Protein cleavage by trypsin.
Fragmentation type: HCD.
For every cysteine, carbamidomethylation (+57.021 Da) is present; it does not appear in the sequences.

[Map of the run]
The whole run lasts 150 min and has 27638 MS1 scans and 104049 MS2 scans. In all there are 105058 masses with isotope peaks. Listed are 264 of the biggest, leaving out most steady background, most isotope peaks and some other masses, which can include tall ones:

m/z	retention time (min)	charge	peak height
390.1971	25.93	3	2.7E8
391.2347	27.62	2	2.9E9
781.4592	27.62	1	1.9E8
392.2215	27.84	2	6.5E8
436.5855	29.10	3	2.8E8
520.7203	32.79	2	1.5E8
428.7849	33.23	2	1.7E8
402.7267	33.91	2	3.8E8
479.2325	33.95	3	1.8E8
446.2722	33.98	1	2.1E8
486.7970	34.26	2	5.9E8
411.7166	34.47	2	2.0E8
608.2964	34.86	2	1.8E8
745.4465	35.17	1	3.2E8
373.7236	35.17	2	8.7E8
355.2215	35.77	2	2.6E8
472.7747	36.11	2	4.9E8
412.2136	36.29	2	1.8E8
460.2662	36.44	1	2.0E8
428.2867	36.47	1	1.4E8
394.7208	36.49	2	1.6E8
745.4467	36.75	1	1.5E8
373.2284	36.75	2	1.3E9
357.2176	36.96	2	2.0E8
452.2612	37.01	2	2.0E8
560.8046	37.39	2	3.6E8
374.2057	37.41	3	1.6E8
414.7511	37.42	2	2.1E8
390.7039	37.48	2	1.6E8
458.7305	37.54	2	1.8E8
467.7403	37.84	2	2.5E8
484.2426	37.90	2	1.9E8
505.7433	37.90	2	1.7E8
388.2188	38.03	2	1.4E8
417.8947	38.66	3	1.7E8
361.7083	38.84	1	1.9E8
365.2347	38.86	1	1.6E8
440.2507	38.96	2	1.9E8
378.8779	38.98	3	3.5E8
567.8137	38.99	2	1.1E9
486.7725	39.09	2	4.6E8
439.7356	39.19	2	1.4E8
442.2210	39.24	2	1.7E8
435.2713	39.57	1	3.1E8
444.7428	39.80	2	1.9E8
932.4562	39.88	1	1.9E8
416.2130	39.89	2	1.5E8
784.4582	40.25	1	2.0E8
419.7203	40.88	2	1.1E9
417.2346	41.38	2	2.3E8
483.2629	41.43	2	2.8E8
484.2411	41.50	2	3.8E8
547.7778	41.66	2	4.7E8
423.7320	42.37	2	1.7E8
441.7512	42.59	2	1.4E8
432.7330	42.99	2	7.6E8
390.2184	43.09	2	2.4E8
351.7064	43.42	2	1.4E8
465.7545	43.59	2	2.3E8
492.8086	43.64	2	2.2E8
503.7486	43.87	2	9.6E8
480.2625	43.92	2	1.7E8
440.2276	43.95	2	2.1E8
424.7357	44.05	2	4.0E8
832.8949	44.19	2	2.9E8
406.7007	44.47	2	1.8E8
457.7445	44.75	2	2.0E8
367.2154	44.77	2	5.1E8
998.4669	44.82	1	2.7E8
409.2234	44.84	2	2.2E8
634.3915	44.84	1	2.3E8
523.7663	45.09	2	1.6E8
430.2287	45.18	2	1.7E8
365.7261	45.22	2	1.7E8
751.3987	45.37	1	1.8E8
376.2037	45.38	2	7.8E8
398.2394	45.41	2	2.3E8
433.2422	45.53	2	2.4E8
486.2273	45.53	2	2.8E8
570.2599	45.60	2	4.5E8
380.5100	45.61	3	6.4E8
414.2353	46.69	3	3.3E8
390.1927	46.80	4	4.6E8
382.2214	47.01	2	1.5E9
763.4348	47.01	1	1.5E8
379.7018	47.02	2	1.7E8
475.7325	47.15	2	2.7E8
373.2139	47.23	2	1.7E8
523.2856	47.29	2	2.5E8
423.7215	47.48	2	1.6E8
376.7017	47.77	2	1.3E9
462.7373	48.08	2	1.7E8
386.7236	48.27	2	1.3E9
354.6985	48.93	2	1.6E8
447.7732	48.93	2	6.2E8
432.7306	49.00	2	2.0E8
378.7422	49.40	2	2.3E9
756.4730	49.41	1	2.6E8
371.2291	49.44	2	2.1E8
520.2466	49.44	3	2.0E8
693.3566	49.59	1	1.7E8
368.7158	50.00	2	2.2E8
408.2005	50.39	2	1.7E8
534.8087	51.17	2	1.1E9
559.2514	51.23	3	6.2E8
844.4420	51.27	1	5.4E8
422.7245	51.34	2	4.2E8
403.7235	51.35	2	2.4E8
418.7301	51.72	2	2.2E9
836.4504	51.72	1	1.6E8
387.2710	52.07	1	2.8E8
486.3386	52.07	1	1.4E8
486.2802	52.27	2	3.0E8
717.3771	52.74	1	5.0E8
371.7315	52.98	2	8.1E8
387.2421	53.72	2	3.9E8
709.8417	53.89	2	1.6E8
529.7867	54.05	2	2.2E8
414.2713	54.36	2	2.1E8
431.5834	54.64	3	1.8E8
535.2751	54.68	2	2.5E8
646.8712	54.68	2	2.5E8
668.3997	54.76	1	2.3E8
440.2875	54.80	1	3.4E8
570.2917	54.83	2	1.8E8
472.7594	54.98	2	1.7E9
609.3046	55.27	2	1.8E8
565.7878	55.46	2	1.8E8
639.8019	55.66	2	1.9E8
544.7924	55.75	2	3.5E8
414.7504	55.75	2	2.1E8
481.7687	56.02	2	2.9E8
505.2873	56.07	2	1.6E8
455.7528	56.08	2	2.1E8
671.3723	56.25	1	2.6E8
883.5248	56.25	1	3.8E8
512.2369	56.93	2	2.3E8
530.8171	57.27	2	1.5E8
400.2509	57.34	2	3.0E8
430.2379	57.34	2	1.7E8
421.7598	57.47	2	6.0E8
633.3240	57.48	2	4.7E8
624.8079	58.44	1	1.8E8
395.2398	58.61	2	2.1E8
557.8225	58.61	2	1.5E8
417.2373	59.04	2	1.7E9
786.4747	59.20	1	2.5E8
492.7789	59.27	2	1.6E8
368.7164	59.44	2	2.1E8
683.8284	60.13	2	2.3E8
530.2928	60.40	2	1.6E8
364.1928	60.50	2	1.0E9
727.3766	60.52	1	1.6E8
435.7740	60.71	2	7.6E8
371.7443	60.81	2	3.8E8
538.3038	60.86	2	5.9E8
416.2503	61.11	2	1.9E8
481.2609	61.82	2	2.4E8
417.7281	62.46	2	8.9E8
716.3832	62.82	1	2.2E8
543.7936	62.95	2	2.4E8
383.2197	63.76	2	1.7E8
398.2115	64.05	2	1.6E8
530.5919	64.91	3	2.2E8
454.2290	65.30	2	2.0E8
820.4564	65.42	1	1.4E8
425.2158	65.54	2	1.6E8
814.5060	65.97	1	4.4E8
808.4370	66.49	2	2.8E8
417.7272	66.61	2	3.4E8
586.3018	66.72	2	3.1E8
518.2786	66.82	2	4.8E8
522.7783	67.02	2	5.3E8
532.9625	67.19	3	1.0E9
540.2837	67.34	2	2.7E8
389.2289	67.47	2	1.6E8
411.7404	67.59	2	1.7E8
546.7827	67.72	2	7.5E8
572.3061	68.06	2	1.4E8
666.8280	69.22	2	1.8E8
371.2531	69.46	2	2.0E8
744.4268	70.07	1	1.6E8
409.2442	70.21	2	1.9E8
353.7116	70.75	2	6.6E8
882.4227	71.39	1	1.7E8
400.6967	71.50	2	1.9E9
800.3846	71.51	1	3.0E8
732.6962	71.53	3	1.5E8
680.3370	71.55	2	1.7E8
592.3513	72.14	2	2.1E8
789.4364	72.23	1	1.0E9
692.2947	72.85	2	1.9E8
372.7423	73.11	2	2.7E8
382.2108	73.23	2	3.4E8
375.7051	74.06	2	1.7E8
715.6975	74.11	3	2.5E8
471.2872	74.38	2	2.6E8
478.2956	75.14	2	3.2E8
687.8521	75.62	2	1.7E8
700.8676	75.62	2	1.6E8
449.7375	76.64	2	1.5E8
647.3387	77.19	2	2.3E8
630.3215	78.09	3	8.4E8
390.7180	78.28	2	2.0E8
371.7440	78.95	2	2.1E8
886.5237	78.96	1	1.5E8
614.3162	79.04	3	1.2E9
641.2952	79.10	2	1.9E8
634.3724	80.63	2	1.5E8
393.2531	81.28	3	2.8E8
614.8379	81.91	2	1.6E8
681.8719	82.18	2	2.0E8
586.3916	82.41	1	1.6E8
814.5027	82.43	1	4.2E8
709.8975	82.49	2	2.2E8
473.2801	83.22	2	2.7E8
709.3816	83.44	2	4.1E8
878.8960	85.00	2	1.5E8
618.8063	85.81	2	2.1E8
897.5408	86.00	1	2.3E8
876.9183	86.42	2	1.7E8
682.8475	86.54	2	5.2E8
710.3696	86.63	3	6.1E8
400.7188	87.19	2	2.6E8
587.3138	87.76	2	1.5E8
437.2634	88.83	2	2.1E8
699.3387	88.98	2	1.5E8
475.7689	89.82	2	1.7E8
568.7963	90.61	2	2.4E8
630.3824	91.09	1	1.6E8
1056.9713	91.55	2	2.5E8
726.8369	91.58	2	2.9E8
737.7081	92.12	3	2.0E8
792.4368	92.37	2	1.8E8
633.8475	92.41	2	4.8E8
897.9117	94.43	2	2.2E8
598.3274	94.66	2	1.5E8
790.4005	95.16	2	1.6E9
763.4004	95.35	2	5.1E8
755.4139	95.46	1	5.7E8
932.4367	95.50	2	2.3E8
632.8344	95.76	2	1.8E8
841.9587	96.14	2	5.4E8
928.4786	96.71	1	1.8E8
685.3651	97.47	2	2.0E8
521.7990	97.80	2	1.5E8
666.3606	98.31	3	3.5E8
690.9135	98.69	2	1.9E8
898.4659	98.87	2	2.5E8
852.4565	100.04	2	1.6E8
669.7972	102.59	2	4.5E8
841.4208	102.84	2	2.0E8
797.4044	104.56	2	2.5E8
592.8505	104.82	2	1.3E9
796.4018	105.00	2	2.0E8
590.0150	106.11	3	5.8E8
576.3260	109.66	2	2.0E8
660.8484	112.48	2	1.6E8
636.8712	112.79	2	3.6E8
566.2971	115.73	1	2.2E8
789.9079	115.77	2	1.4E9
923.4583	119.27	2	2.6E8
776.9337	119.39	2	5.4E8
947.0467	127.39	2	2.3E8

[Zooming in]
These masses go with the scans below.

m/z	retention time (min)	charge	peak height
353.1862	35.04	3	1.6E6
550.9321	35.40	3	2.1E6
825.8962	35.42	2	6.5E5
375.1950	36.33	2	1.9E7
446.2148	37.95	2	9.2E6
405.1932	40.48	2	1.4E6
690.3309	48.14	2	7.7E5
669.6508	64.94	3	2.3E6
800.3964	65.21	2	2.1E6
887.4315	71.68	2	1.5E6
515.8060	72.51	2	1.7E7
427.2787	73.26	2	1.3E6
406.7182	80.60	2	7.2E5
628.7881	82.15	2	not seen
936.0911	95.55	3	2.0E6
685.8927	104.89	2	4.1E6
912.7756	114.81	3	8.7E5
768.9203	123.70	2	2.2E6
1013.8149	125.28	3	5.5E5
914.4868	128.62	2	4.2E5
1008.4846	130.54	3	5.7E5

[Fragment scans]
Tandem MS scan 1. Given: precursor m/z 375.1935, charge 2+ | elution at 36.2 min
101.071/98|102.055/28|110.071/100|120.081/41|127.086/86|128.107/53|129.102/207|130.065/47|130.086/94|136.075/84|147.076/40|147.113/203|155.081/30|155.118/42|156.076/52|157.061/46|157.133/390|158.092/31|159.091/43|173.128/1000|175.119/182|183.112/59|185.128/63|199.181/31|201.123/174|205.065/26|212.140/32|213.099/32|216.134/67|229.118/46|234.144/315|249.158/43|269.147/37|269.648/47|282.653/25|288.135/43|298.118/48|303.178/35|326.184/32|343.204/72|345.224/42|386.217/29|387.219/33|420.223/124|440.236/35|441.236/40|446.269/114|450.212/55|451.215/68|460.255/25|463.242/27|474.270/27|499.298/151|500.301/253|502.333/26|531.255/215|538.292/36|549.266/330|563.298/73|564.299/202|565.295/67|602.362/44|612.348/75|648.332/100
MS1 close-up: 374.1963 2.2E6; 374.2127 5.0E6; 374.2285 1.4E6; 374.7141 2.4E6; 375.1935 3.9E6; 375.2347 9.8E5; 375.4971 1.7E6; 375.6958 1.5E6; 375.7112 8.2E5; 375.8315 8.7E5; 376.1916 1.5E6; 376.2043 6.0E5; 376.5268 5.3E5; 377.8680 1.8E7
Best hit: none found

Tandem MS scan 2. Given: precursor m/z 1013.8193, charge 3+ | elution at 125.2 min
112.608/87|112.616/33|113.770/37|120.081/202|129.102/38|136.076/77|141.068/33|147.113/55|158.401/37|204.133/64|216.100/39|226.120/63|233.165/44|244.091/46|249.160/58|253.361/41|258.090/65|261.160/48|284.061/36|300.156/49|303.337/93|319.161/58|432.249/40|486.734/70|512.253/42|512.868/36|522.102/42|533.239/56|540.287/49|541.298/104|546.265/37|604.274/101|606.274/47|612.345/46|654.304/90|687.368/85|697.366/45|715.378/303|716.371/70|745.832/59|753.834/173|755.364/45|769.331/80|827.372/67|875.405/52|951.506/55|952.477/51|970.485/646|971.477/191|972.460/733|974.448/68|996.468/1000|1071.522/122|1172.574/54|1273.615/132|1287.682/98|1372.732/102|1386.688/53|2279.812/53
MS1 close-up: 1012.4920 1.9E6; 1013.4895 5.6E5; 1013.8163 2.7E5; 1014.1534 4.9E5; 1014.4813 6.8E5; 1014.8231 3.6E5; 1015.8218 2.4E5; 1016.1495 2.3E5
Best hit: LSM[Oxidation]ANAGPNTNGSQFFITTVPCPWLDGK
Certainty: good, 90%
Matched peaks:
m/z 972.460: y8
m/z 715.378: y6
m/z 120.081: imm F
m/z 1273.615: y11
m/z 1071.522: y9
m/z 604.274: b6
m/z 654.304: PCPWL internal
m/z 769.331: PCPWLD internal
m/z 486.734: y8(2+)
m/z 204.133: y2
m/z 226.120: AGP internal
m/z 319.161: y3
m/z 533.239: b5
m/z 147.113: y1
m/z 1172.574: y10
m/z 875.405: y7
m/z 697.366: y6-H2O
m/z 512.253: PWLD internal
m/z 432.249: y4
m/z 129.102: y1-H2O

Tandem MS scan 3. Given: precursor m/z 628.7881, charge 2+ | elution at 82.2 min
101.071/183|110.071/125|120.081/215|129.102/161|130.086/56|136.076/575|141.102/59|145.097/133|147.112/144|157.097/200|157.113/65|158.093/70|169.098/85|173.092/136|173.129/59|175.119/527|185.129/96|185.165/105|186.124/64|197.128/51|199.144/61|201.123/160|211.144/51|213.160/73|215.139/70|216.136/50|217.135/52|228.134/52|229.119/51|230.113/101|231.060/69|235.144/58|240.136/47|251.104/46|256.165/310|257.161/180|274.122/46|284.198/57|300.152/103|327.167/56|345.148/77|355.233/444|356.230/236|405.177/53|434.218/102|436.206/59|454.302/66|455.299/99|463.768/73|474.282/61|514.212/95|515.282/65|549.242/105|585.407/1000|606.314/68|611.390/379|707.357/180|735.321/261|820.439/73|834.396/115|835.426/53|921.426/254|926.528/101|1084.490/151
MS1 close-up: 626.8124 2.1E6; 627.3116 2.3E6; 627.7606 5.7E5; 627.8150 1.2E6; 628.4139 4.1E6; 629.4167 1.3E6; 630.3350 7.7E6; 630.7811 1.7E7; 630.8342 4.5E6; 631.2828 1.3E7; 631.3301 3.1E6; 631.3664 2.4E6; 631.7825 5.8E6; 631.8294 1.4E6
Best hit: TAYSVWDVCR
Certainty: firm, 99%
Matched peaks:
m/z 136.076: imm Y
m/z 175.119: y1
m/z 735.321: y5
m/z 921.426: y7
m/z 1084.490: y8
m/z 173.092: b2
m/z 145.097: a2
m/z 834.396: y6
m/z 549.242: y4
m/z 434.218: y3
m/z 158.093: y1-NH3
m/z 405.177: b4-H2O

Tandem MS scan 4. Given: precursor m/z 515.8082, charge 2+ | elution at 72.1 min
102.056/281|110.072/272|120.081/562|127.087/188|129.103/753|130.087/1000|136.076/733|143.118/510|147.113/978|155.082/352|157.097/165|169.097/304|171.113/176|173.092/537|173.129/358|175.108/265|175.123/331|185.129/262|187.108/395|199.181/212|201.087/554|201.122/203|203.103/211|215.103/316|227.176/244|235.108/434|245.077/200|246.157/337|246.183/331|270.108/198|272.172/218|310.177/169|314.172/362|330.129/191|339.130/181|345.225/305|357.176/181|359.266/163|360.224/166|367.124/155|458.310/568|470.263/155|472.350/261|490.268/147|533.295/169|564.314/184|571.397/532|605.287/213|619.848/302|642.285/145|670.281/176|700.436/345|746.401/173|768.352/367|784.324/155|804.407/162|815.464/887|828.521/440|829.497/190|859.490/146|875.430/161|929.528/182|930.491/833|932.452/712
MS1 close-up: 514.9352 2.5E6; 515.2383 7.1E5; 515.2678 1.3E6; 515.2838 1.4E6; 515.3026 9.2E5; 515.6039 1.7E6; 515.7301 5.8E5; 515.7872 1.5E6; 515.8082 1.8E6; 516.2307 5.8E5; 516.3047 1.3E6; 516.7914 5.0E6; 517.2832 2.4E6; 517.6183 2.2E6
Best hit: TTDQILLVK
Certainty: firm, 99%
Matched peaks:
m/z 130.087: y1-NH3
m/z 147.113: y1
m/z 129.103: y1-H2O
m/z 828.521: y7
m/z 246.183: y2
m/z 175.108: a2
m/z 472.350: y4
m/z 203.103: b2
m/z 359.266: y3

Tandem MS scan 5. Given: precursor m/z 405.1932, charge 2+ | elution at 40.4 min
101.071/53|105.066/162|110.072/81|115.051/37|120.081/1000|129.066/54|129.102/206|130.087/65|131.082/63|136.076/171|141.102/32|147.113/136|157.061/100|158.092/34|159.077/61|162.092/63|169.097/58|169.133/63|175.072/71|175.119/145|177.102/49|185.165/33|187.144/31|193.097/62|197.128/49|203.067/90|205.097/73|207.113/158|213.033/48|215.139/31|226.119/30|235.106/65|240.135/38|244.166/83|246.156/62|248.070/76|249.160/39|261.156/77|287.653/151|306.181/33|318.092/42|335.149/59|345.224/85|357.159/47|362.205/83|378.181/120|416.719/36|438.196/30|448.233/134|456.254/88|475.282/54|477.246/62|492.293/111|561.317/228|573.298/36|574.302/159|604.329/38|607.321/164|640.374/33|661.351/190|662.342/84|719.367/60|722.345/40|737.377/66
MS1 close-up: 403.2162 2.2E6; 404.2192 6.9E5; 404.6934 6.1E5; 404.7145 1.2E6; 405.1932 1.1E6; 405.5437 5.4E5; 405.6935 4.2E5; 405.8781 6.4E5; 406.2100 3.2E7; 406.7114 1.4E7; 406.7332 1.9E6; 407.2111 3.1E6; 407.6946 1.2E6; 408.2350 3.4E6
Best hit: SDDFVAR
Certainty: firm, 99%
Matched peaks:
m/z 120.081: imm F
m/z 607.321: y5
m/z 175.119: y1
m/z 492.293: y4
m/z 203.067: b2
m/z 345.224: y3
m/z 175.072: a2
m/z 246.156: y2
m/z 318.092: b3
m/z 722.345: y6
m/z 158.092: y1-NH3

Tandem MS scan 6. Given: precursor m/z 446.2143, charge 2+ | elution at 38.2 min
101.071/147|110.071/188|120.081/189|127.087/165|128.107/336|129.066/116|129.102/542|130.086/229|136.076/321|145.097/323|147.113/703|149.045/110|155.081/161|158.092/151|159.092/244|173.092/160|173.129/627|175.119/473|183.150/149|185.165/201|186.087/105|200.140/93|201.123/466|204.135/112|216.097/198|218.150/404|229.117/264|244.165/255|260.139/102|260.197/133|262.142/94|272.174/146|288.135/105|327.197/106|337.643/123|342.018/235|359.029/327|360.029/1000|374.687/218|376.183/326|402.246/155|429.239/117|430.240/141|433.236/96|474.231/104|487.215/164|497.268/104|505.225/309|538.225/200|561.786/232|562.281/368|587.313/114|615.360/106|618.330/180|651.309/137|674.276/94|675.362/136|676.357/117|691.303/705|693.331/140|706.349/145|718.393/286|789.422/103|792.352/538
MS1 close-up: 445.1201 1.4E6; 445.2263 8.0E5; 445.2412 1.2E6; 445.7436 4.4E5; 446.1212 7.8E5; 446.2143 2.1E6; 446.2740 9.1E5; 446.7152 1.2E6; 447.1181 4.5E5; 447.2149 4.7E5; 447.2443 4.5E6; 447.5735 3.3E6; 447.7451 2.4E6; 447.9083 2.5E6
Best hit: VTWENDK
Certainty: firm, 99%
Matched peaks:
m/z 691.303: y5
m/z 147.113: y1
m/z 173.129: a2
m/z 129.102: y1-H2O
m/z 792.352: y6
m/z 201.123: b2
m/z 376.183: y3
m/z 505.225: y4
m/z 159.092: imm W
m/z 130.086: y1-NH3
m/z 487.215: y4-H2O
m/z 337.643: y5-NH3(2+)
m/z 262.142: y2
m/z 674.276: y5-NH3

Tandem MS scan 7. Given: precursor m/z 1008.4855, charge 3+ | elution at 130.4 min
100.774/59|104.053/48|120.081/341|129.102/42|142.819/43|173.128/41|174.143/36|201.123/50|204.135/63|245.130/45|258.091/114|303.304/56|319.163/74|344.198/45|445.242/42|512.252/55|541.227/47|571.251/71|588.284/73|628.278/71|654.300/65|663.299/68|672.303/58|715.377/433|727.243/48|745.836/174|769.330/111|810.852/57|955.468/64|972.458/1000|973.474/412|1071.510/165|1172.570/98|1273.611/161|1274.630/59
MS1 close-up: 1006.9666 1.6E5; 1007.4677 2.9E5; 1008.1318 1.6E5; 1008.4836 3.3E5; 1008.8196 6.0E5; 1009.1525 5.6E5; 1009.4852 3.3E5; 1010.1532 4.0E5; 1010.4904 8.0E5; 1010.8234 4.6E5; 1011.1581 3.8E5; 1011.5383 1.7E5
Compared with scan 2, this peptide measures about 16.00 Da lighter. Shared peaks include scan 2's y2, y3, y6, y8, y10 and y11. Shifted by that mass: that scan's b6 to 588.284.
Best hit: LSMANAGPNTNGSQFFITTVPCPWLDGK
Certainty: good, 90%
Matched peaks:
m/z 972.458: y8
m/z 715.377: y6
m/z 120.081: imm F
m/z 1071.510: b11
m/z 1273.611: y11
m/z 258.091: PC internal
m/z 769.330: PCPWLD internal
m/z 1172.570: y10
m/z 319.163: y3
m/z 588.284: b6
m/z 628.278: b7-NH3
m/z 571.251: b6-NH3
m/z 204.135: y2
m/z 512.252: PWLD internal
m/z 201.123: b2
m/z 104.053: imm M
m/z 129.102: y1-H2O
m/z 173.128: a2

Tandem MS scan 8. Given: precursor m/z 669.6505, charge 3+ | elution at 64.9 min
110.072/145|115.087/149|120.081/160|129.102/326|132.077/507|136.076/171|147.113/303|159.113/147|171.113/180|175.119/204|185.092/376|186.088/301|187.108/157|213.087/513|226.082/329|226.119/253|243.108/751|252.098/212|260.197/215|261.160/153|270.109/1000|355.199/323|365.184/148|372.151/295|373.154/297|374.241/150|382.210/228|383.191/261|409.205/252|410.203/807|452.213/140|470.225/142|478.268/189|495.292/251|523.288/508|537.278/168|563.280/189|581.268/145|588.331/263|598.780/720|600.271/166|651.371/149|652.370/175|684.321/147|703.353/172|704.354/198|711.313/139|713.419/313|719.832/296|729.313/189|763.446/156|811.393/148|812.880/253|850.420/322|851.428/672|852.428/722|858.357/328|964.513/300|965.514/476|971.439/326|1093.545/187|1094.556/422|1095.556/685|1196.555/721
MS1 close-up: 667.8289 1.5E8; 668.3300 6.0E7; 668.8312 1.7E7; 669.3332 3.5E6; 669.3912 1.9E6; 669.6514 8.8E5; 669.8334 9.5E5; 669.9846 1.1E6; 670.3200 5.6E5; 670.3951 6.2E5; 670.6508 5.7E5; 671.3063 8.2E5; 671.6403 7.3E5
Best hit: DPGLSVAGNPQLEEHDNSK
Certainty: firm, 99%
Matched peaks:
m/z 270.109: b3
m/z 243.108: AGN internal
m/z 1196.555: y10
m/z 598.780: y10(2+)
m/z 213.087: b2
m/z 185.092: a2
m/z 858.357: y7
m/z 129.102: y1-H2O
m/z 971.439: y8
m/z 355.199: a4
m/z 147.113: y1
m/z 719.832: y13(2+)
m/z 383.191: b4
m/z 812.880: y15(2+)
m/z 252.098: b3-H2O
m/z 729.313: y6
m/z 600.271: y5
m/z 811.393: b9
m/z 365.184: b4-H2O
m/z 684.321: y12(2+)
m/z 110.072: imm H
m/z 470.225: b5
m/z 452.213: b5-H2O
m/z 711.313: y6-H2O

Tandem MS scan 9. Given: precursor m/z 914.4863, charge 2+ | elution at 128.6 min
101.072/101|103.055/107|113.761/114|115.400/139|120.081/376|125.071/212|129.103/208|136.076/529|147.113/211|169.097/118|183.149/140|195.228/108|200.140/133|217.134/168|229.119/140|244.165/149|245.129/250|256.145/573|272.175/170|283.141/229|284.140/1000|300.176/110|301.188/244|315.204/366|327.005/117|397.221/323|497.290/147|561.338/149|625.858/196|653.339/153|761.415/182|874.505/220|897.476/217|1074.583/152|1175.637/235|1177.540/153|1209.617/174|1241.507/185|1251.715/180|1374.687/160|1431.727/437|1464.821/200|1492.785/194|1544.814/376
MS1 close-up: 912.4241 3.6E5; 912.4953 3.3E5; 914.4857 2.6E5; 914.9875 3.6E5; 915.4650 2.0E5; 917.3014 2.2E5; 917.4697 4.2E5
Best hit: PWLGAQTAEIAEFLGPK
Certainty: firm, 99%
Matched peaks:
m/z 284.140: b2
m/z 256.145: a2
m/z 1431.727: y14
m/z 120.081: imm F
m/z 1544.814: y15
m/z 397.221: b3
m/z 301.188: y3
m/z 1175.637: y11
m/z 874.505: y8
m/z 147.113: y1
m/z 129.103: y1-H2O
m/z 761.415: y7
m/z 653.339: b6
m/z 1074.583: y10
m/z 244.165: y2
m/z 561.338: y5
m/z 101.072: imm Q

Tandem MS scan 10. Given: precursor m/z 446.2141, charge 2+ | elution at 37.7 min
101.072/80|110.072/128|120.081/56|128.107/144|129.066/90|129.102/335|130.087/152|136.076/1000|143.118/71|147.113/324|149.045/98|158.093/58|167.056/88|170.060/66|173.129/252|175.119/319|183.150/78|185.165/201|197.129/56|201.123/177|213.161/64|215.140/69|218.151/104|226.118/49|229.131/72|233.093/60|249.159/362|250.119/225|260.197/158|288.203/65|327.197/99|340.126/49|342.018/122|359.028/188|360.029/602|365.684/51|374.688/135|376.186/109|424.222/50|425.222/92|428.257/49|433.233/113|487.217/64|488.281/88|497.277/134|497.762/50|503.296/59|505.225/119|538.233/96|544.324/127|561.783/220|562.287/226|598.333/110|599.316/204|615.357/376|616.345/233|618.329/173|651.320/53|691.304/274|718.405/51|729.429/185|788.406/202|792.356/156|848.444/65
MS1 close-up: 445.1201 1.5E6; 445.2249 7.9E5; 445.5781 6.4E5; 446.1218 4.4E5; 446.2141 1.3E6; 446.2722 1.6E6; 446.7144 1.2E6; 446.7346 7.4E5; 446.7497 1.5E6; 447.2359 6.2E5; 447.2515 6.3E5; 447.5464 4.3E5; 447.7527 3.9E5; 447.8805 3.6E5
The same precursor as scan 6. The peaks in common include that scan's b2, y1, y3, y4, y5 and y6.
Best hit: VTWENDK
Certainty: firm, 98%
Matched peaks:
m/z 129.102: y1-H2O
m/z 147.113: y1
m/z 691.304: y5
m/z 173.129: a2
m/z 201.123: b2
m/z 792.356: y6
m/z 130.087: y1-NH3
m/z 505.225: y4
m/z 376.186: y3
m/z 487.217: y4-H2O

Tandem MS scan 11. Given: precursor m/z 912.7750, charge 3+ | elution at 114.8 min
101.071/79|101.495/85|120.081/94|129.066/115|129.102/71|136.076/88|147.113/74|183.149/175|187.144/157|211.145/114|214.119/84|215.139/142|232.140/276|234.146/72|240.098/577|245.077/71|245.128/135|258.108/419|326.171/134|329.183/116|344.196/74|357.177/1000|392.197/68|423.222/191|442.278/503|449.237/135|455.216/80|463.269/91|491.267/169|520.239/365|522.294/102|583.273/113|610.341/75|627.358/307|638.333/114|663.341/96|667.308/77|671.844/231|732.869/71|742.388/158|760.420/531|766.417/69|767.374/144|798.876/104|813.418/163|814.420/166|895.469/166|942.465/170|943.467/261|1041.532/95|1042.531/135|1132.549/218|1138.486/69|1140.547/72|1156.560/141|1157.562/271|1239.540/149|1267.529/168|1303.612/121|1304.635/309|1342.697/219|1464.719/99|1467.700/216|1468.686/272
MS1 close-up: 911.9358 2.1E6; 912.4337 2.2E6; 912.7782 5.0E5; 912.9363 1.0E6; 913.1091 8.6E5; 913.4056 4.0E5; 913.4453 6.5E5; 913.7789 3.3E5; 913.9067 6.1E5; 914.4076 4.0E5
Best hit: TLYDGLESLSDEAPIDEQPTLSQSK
Certainty: good, 90%
Matched peaks:
m/z 760.420: y7
m/z 671.844: y12(2+)
m/z 1342.697: y12
m/z 1132.549: y10
m/z 187.144: a2
m/z 215.139: b2
m/z 449.237: y4
m/z 663.341: b6
m/z 136.076: imm Y
m/z 101.071: imm Q
m/z 147.113: y1
m/z 344.196: y3-H2O
m/z 234.146: y2
m/z 129.102: y1-H2O

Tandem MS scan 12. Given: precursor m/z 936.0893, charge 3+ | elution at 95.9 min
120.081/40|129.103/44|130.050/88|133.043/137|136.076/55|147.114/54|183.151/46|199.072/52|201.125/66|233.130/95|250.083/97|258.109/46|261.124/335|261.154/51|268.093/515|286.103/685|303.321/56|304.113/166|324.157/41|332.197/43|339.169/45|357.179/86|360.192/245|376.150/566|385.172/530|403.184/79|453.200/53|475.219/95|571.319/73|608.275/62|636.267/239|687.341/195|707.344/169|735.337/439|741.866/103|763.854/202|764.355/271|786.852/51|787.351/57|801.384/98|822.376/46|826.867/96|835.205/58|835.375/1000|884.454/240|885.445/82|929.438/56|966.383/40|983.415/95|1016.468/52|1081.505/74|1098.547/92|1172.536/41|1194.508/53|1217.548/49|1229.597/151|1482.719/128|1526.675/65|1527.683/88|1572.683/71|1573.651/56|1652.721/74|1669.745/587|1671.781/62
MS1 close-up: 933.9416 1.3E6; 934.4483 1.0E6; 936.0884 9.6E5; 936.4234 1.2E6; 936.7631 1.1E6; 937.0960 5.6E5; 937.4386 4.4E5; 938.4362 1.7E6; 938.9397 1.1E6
Best hit: [Acetyl]-SSSVPYDPYVPPEESNSGANPNSQNK
Certainty: good, 90%
Matched peaks:
m/z 835.375: y16(2+)
m/z 286.103: b3-H2O
m/z 1669.745: y16
m/z 376.150: PYD internal
m/z 385.172: b4-H2O
m/z 735.337: PYDPYV internal
m/z 261.124: PY internal
m/z 360.192: VPY internal
m/z 636.267: PYDPY internal
m/z 687.341: y6
m/z 304.113: b3
m/z 801.384: y7
m/z 826.867: y16-NH3(2+)
m/z 475.219: VPYD internal
m/z 233.130: PY-CO internal
m/z 130.050: b1
m/z 403.184: b4
m/z 1652.721: y16-NH3
m/z 1572.683: y15
m/z 787.351: y15(2+) iso1
m/z 929.438: y9
m/z 136.076: imm Y
m/z 147.114: y1
m/z 453.200: PPEE internal
m/z 1016.468: y10
m/z 199.072: b2-H2O
m/z 786.852: y15(2+)
m/z 261.154: y2
m/z 1217.548: y12
m/z 129.103: y1-H2O
m/z 324.157: PPE internal

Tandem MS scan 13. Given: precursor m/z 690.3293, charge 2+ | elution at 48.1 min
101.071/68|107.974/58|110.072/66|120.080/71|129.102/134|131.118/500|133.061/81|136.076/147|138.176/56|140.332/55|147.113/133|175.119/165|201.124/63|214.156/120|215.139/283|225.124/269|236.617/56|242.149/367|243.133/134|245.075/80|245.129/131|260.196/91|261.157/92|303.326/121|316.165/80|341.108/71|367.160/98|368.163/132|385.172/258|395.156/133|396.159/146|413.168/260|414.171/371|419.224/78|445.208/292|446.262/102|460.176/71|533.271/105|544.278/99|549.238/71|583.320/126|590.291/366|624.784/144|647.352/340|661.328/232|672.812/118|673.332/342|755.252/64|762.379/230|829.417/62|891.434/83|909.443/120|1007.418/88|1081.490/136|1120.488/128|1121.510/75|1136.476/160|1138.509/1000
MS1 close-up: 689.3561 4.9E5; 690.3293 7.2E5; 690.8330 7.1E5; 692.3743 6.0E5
Best hit: LQGGDFTAGNGTGGK
Certainty: firm, 99%
Matched peaks:
m/z 1138.509: y13
m/z 242.149: b2
m/z 590.291: y7
m/z 225.124: b2-NH3
m/z 661.328: y8
m/z 762.379: y9
m/z 624.784: y14-H2O(2+)
m/z 1081.490: y12
m/z 129.102: y1-H2O
m/z 147.113: y1
m/z 1120.488: y13-H2O
m/z 909.443: y10
m/z 214.156: a2
m/z 533.271: y6
m/z 261.157: y3
m/z 891.434: y10-H2O
m/z 419.224: y5
m/z 120.080: imm F
m/z 101.071: imm Q

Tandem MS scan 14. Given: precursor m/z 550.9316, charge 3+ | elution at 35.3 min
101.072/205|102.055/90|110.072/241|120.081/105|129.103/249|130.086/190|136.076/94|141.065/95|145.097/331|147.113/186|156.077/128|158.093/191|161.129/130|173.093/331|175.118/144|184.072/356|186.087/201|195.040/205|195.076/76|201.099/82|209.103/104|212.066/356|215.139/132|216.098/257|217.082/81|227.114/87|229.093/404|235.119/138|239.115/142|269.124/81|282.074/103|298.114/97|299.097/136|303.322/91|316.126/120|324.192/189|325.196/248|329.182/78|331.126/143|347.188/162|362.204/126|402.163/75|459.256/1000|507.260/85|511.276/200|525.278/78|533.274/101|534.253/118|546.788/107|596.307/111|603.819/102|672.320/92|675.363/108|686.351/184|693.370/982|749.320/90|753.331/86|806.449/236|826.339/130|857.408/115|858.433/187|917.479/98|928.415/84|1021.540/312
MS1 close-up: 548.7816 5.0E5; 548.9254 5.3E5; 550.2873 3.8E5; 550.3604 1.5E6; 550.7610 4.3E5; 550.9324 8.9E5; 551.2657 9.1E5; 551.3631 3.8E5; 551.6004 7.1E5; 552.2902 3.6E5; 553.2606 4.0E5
Best hit: NNSENASQLPHPSQK
Certainty: firm, 99%
Matched peaks:
m/z 459.256: y4
m/z 693.370: y6
m/z 229.093: b2
m/z 212.066: b2-NH3
m/z 173.093: y3-NH3(2+)
m/z 1021.540: y9
m/z 216.098: SQ internal
m/z 129.103: y1-H2O
m/z 110.072: imm H
m/z 806.449: y7
m/z 101.072: imm Q
m/z 186.087: NA internal
m/z 511.276: y9(2+)
m/z 158.093: NA-CO internal
m/z 130.086: y1-NH3
m/z 147.113: y1
m/z 347.188: y6(2+)
m/z 331.126: NSE internal
m/z 235.119: PH internal
m/z 299.097: b3-NH3
m/z 362.204: y3
m/z 316.126: b3
m/z 596.307: y5
m/z 675.363: y6-H2O
m/z 546.788: y10(2+)
m/z 603.819: y11(2+)
m/z 917.479: y8-NH3
m/z 298.114: b3-H2O
m/z 102.055: imm E
m/z 201.099: a2
m/z 217.082: SE internal
m/z 329.182: SQL internal
m/z 402.163: SENA internal

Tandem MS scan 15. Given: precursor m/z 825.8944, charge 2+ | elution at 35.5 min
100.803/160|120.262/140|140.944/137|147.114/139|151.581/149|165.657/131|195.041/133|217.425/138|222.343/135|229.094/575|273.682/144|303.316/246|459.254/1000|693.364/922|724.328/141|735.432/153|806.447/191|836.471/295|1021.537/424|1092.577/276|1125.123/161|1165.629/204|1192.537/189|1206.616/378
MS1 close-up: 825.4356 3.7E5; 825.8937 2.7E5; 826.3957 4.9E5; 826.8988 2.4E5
Same neutral mass as scan 14, at another charge and at about the same time. Shared peaks include scan 14's b2, y1, y4, y6, y7 and y9.
Best hit: NNSENASQLPHPSQK
Certainty: firm, 99%
Matched peaks:
m/z 459.254: y4
m/z 693.364: y6
m/z 229.094: b2
m/z 1021.537: y9
m/z 1206.616: y11
m/z 1092.577: y10
m/z 806.447: y7
m/z 1192.537: b11
m/z 147.114: y1

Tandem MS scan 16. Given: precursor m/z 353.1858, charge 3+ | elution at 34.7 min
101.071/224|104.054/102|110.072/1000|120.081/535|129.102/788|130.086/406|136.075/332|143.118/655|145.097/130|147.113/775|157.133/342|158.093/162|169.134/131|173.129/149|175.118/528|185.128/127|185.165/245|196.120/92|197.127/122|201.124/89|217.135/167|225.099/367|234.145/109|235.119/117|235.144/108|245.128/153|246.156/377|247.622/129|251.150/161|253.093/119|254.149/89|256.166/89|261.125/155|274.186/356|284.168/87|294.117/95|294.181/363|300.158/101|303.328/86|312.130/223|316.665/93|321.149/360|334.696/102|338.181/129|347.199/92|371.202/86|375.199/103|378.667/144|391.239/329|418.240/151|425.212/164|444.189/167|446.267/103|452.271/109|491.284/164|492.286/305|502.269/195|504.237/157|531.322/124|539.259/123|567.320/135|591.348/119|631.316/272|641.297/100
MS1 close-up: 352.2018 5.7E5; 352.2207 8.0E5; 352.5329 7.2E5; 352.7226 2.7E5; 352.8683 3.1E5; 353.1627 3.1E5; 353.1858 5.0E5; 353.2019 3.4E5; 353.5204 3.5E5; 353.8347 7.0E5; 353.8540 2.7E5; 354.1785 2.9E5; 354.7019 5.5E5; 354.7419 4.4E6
Best hit: SSHLNQPFK
Certainty: firm, 99%
Matched peaks:
m/z 110.072: imm H
m/z 129.102: y1-H2O
m/z 147.113: y1
m/z 120.081: imm F
m/z 130.086: y1-NH3
m/z 294.181: y2
m/z 101.071: imm Q
m/z 312.130: b3
m/z 502.269: y4-NH3
m/z 425.212: b4
m/z 261.125: b5-H2O(2+)
m/z 338.181: SHL internal
m/z 539.259: b5
m/z 294.117: b3-H2O
m/z 196.120: y3(2+)

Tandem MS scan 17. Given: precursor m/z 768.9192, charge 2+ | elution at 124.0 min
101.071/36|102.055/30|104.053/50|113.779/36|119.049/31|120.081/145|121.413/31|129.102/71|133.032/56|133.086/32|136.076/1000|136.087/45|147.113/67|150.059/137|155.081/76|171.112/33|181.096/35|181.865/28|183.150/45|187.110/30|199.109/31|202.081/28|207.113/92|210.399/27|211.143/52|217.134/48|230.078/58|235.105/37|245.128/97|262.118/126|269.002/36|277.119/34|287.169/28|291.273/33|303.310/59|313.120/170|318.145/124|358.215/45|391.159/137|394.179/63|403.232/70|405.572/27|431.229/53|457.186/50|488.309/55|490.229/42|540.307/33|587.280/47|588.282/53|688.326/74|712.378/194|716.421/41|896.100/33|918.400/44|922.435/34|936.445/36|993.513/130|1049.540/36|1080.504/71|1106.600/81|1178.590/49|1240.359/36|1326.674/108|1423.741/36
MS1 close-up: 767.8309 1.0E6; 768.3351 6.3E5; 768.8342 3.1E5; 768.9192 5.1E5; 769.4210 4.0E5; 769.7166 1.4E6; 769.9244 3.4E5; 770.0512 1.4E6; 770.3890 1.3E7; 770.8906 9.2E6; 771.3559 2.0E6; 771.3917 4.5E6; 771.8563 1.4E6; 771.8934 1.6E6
Best hit: IPGYINYLDELVK
Certainty: firm, 99%
Matched peaks:
m/z 136.076: imm Y
m/z 712.378: y12(2+)
m/z 993.513: y8
m/z 318.145: PGY internal
m/z 1326.674: y11
m/z 1106.600: y9
m/z 155.081: PG internal
m/z 129.102: y1-H2O
m/z 403.232: a4
m/z 147.113: y1
m/z 488.309: y4
m/z 431.229: b4
m/z 211.143: b2
m/z 1178.590: b10
m/z 183.150: a2
m/z 716.421: y6
m/z 1049.540: b9
m/z 1423.741: y12
m/z 102.055: imm E

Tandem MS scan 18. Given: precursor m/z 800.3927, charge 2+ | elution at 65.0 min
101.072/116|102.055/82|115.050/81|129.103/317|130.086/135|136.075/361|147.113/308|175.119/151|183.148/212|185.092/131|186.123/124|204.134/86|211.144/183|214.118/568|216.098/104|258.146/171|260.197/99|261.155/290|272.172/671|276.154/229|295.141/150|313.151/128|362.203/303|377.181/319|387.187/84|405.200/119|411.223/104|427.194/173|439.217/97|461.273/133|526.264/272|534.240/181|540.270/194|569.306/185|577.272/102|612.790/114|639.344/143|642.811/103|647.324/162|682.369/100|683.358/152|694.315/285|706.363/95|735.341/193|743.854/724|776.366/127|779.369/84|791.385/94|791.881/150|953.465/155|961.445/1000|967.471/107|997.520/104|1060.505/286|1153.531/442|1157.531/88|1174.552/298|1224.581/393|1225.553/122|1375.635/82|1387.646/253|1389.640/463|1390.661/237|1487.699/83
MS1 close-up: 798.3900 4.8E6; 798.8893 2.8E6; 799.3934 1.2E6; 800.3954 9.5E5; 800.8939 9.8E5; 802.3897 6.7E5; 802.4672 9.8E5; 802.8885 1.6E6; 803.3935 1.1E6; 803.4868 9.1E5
Best hit: IPSQNVGQELEEEK
Certainty: firm, 99%
Matched peaks:
m/z 961.445: y8
m/z 743.854: y13(2+)
m/z 214.118: NV internal
m/z 1389.640: y12
m/z 129.103: y1-H2O
m/z 147.113: y1
m/z 1174.552: y10
m/z 1060.505: y9
m/z 526.264: PSQNV internal
m/z 276.154: y2
m/z 183.148: a2
m/z 540.270: b5
m/z 735.341: y13-NH3(2+)
m/z 211.144: b2
m/z 534.240: y4
m/z 427.194: PSQN internal
m/z 258.146: y2-H2O
m/z 647.324: y5
m/z 953.465: b9
m/z 791.881: precursor-NH3(2+)
m/z 295.141: PSQ-H2O internal
m/z 639.344: b6
m/z 130.086: y1-NH3
m/z 185.092: PS internal
m/z 313.151: PSQ internal
m/z 776.366: y6
m/z 186.123: NV-CO internal
m/z 405.200: y3
m/z 101.072: imm Q
m/z 216.098: SQ internal
m/z 642.811: y11-H2O(2+)
m/z 791.385: precursor-H2O(2+)
m/z 1157.531: y10-NH3
m/z 387.187: y3-H2O
m/z 102.055: imm E

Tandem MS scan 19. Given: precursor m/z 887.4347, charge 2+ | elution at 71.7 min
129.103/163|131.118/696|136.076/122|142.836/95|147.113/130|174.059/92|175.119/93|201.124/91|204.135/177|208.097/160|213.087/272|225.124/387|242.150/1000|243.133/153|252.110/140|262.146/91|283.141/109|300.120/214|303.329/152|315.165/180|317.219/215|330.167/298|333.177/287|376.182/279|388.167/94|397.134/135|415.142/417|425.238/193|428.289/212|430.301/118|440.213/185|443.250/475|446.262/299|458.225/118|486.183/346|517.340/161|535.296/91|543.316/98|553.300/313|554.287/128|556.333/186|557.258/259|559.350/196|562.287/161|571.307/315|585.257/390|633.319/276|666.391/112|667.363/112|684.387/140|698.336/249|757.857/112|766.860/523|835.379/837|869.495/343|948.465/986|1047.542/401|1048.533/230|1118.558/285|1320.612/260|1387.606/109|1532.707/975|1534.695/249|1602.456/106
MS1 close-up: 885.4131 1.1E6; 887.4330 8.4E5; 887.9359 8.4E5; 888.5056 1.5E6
Best hit: LQPDSDAVISDASVNDK
Certainty: firm, 99%
Matched peaks:
m/z 242.150: b2
m/z 948.465: y9
m/z 1532.707: y15
m/z 835.379: y8
m/z 766.860: y15(2+)
m/z 1047.542: y10
m/z 225.124: b2-NH3
m/z 486.183: PDSDA internal
m/z 1118.558: y11
m/z 376.182: y3
m/z 633.319: y6
m/z 213.087: PD internal
m/z 1320.612: y13
m/z 300.120: PDS internal
m/z 129.103: y1-H2O
m/z 562.287: y5
m/z 147.113: y1
m/z 458.225: y4-NH3
m/z 757.857: y15-H2O(2+)
m/z 201.124: IS internal

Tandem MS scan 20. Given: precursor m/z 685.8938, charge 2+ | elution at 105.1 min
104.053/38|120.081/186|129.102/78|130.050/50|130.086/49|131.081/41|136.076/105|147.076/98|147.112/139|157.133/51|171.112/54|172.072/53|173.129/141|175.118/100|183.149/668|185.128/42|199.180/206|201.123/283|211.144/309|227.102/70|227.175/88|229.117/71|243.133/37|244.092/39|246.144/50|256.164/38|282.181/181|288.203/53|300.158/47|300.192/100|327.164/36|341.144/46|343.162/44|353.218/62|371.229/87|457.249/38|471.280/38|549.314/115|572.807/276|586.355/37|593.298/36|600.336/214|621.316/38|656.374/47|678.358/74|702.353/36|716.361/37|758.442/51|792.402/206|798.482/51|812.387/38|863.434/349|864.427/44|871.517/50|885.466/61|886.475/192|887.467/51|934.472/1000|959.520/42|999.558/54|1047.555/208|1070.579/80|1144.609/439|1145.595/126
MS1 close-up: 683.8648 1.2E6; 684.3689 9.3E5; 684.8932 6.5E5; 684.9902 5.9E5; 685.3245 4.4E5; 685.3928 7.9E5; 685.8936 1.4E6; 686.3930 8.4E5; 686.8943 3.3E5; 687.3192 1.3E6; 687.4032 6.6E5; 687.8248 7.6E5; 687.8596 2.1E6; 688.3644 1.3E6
Best hit: LLPIAANEFNLR
Certainty: firm, 99%
Matched peaks:
m/z 934.472: y8
m/z 183.149: LP-CO internal
m/z 1144.609: y10
m/z 863.434: y7
m/z 211.144: LP internal
m/z 572.807: y10(2+)
m/z 1047.555: y9
m/z 199.180: a2
m/z 792.402: y6
m/z 120.081: imm F
m/z 282.181: PIA internal
m/z 549.314: y4
m/z 175.118: y1
m/z 227.175: b2
m/z 678.358: y5
m/z 353.218: PIAA internal
m/z 288.203: y2
m/z 157.133: IA-CO internal
m/z 185.128: IA internal
m/z 244.092: NE internal
m/z 256.164: IAA internal

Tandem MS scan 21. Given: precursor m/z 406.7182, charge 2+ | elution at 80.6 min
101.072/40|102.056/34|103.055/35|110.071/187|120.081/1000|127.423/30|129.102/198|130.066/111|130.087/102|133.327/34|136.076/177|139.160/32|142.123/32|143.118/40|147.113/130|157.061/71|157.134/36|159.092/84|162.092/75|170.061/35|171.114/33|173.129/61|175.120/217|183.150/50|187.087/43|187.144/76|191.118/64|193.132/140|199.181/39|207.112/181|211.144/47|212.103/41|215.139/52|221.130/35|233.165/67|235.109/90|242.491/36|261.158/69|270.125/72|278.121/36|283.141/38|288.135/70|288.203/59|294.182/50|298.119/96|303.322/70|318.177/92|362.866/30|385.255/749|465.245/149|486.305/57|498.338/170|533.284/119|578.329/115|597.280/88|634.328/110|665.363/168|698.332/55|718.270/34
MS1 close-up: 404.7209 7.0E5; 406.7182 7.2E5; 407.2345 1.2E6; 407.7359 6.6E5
Best hit: FSLFGNK
Certainty: firm, 99%
Matched peaks:
m/z 120.081: imm F
m/z 129.102: y1-H2O
m/z 207.112: a2
m/z 665.363: y6
m/z 465.245: y4
m/z 147.113: y1
m/z 578.329: y5
m/z 130.087: y1-NH3
m/z 318.177: y3
m/z 235.109: b2
m/z 261.158: y2

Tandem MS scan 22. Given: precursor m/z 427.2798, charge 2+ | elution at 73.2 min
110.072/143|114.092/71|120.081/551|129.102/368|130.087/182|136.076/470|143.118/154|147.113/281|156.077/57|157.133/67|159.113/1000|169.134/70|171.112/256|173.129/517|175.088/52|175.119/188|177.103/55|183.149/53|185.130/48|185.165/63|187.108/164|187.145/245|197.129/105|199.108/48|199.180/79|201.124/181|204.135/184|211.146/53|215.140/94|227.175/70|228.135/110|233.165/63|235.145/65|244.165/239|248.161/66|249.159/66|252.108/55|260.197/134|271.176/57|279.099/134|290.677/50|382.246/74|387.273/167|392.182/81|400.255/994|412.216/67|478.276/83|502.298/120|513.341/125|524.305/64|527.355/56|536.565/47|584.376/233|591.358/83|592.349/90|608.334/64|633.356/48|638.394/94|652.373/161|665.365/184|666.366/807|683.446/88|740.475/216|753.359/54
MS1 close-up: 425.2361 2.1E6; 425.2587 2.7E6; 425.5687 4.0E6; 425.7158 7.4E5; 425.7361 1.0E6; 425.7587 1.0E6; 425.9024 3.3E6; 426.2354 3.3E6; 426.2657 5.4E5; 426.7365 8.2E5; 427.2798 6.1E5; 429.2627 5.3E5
Best hit: LGVAIPVGK
Certainty: firm, 99%
Matched peaks:
m/z 400.255: y4
m/z 129.102: y1-H2O
m/z 147.113: y1
m/z 171.112: b2
m/z 584.376: y6
m/z 740.475: y8
m/z 204.135: y2
m/z 130.087: y1-NH3
m/z 187.108: y2-NH3
m/z 143.118: a2
m/z 513.341: y5
m/z 228.135: GVA internal
m/z 683.446: y7
m/z 382.246: y4-H2O

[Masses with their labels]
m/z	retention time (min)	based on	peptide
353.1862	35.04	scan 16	SSHLNQPFK
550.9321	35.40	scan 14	NNSENASQLPHPSQK
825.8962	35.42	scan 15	NNSENASQLPHPSQK
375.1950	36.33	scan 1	unknown
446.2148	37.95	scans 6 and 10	VTWENDK
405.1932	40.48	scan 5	SDDFVAR
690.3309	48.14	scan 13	LQGGDFTAGNGTGGK
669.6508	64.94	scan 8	DPGLSVAGNPQLEEHDNSK
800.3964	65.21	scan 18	IPSQNVGQELEEEK
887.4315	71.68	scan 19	LQPDSDAVISDASVNDK
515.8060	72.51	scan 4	TTDQILLVK
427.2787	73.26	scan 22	LGVAIPVGK
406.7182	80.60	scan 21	FSLFGNK
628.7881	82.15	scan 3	TAYSVWDVCR
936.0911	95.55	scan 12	[Acetyl]-SSSVPYDPYVPPEESNSGANPNSQNK
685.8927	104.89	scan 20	LLPIAANEFNLR
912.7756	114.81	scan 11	TLYDGLESLSDEAPIDEQPTLSQSK
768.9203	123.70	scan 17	IPGYINYLDELVK
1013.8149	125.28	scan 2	LSM[Oxidation]ANAGPNTNGSQFFITTVPCPWLDGK
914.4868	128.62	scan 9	PWLGAQTAEIAEFLGPK
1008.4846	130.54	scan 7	LSMANAGPNTNGSQFFITTVPCPWLDGK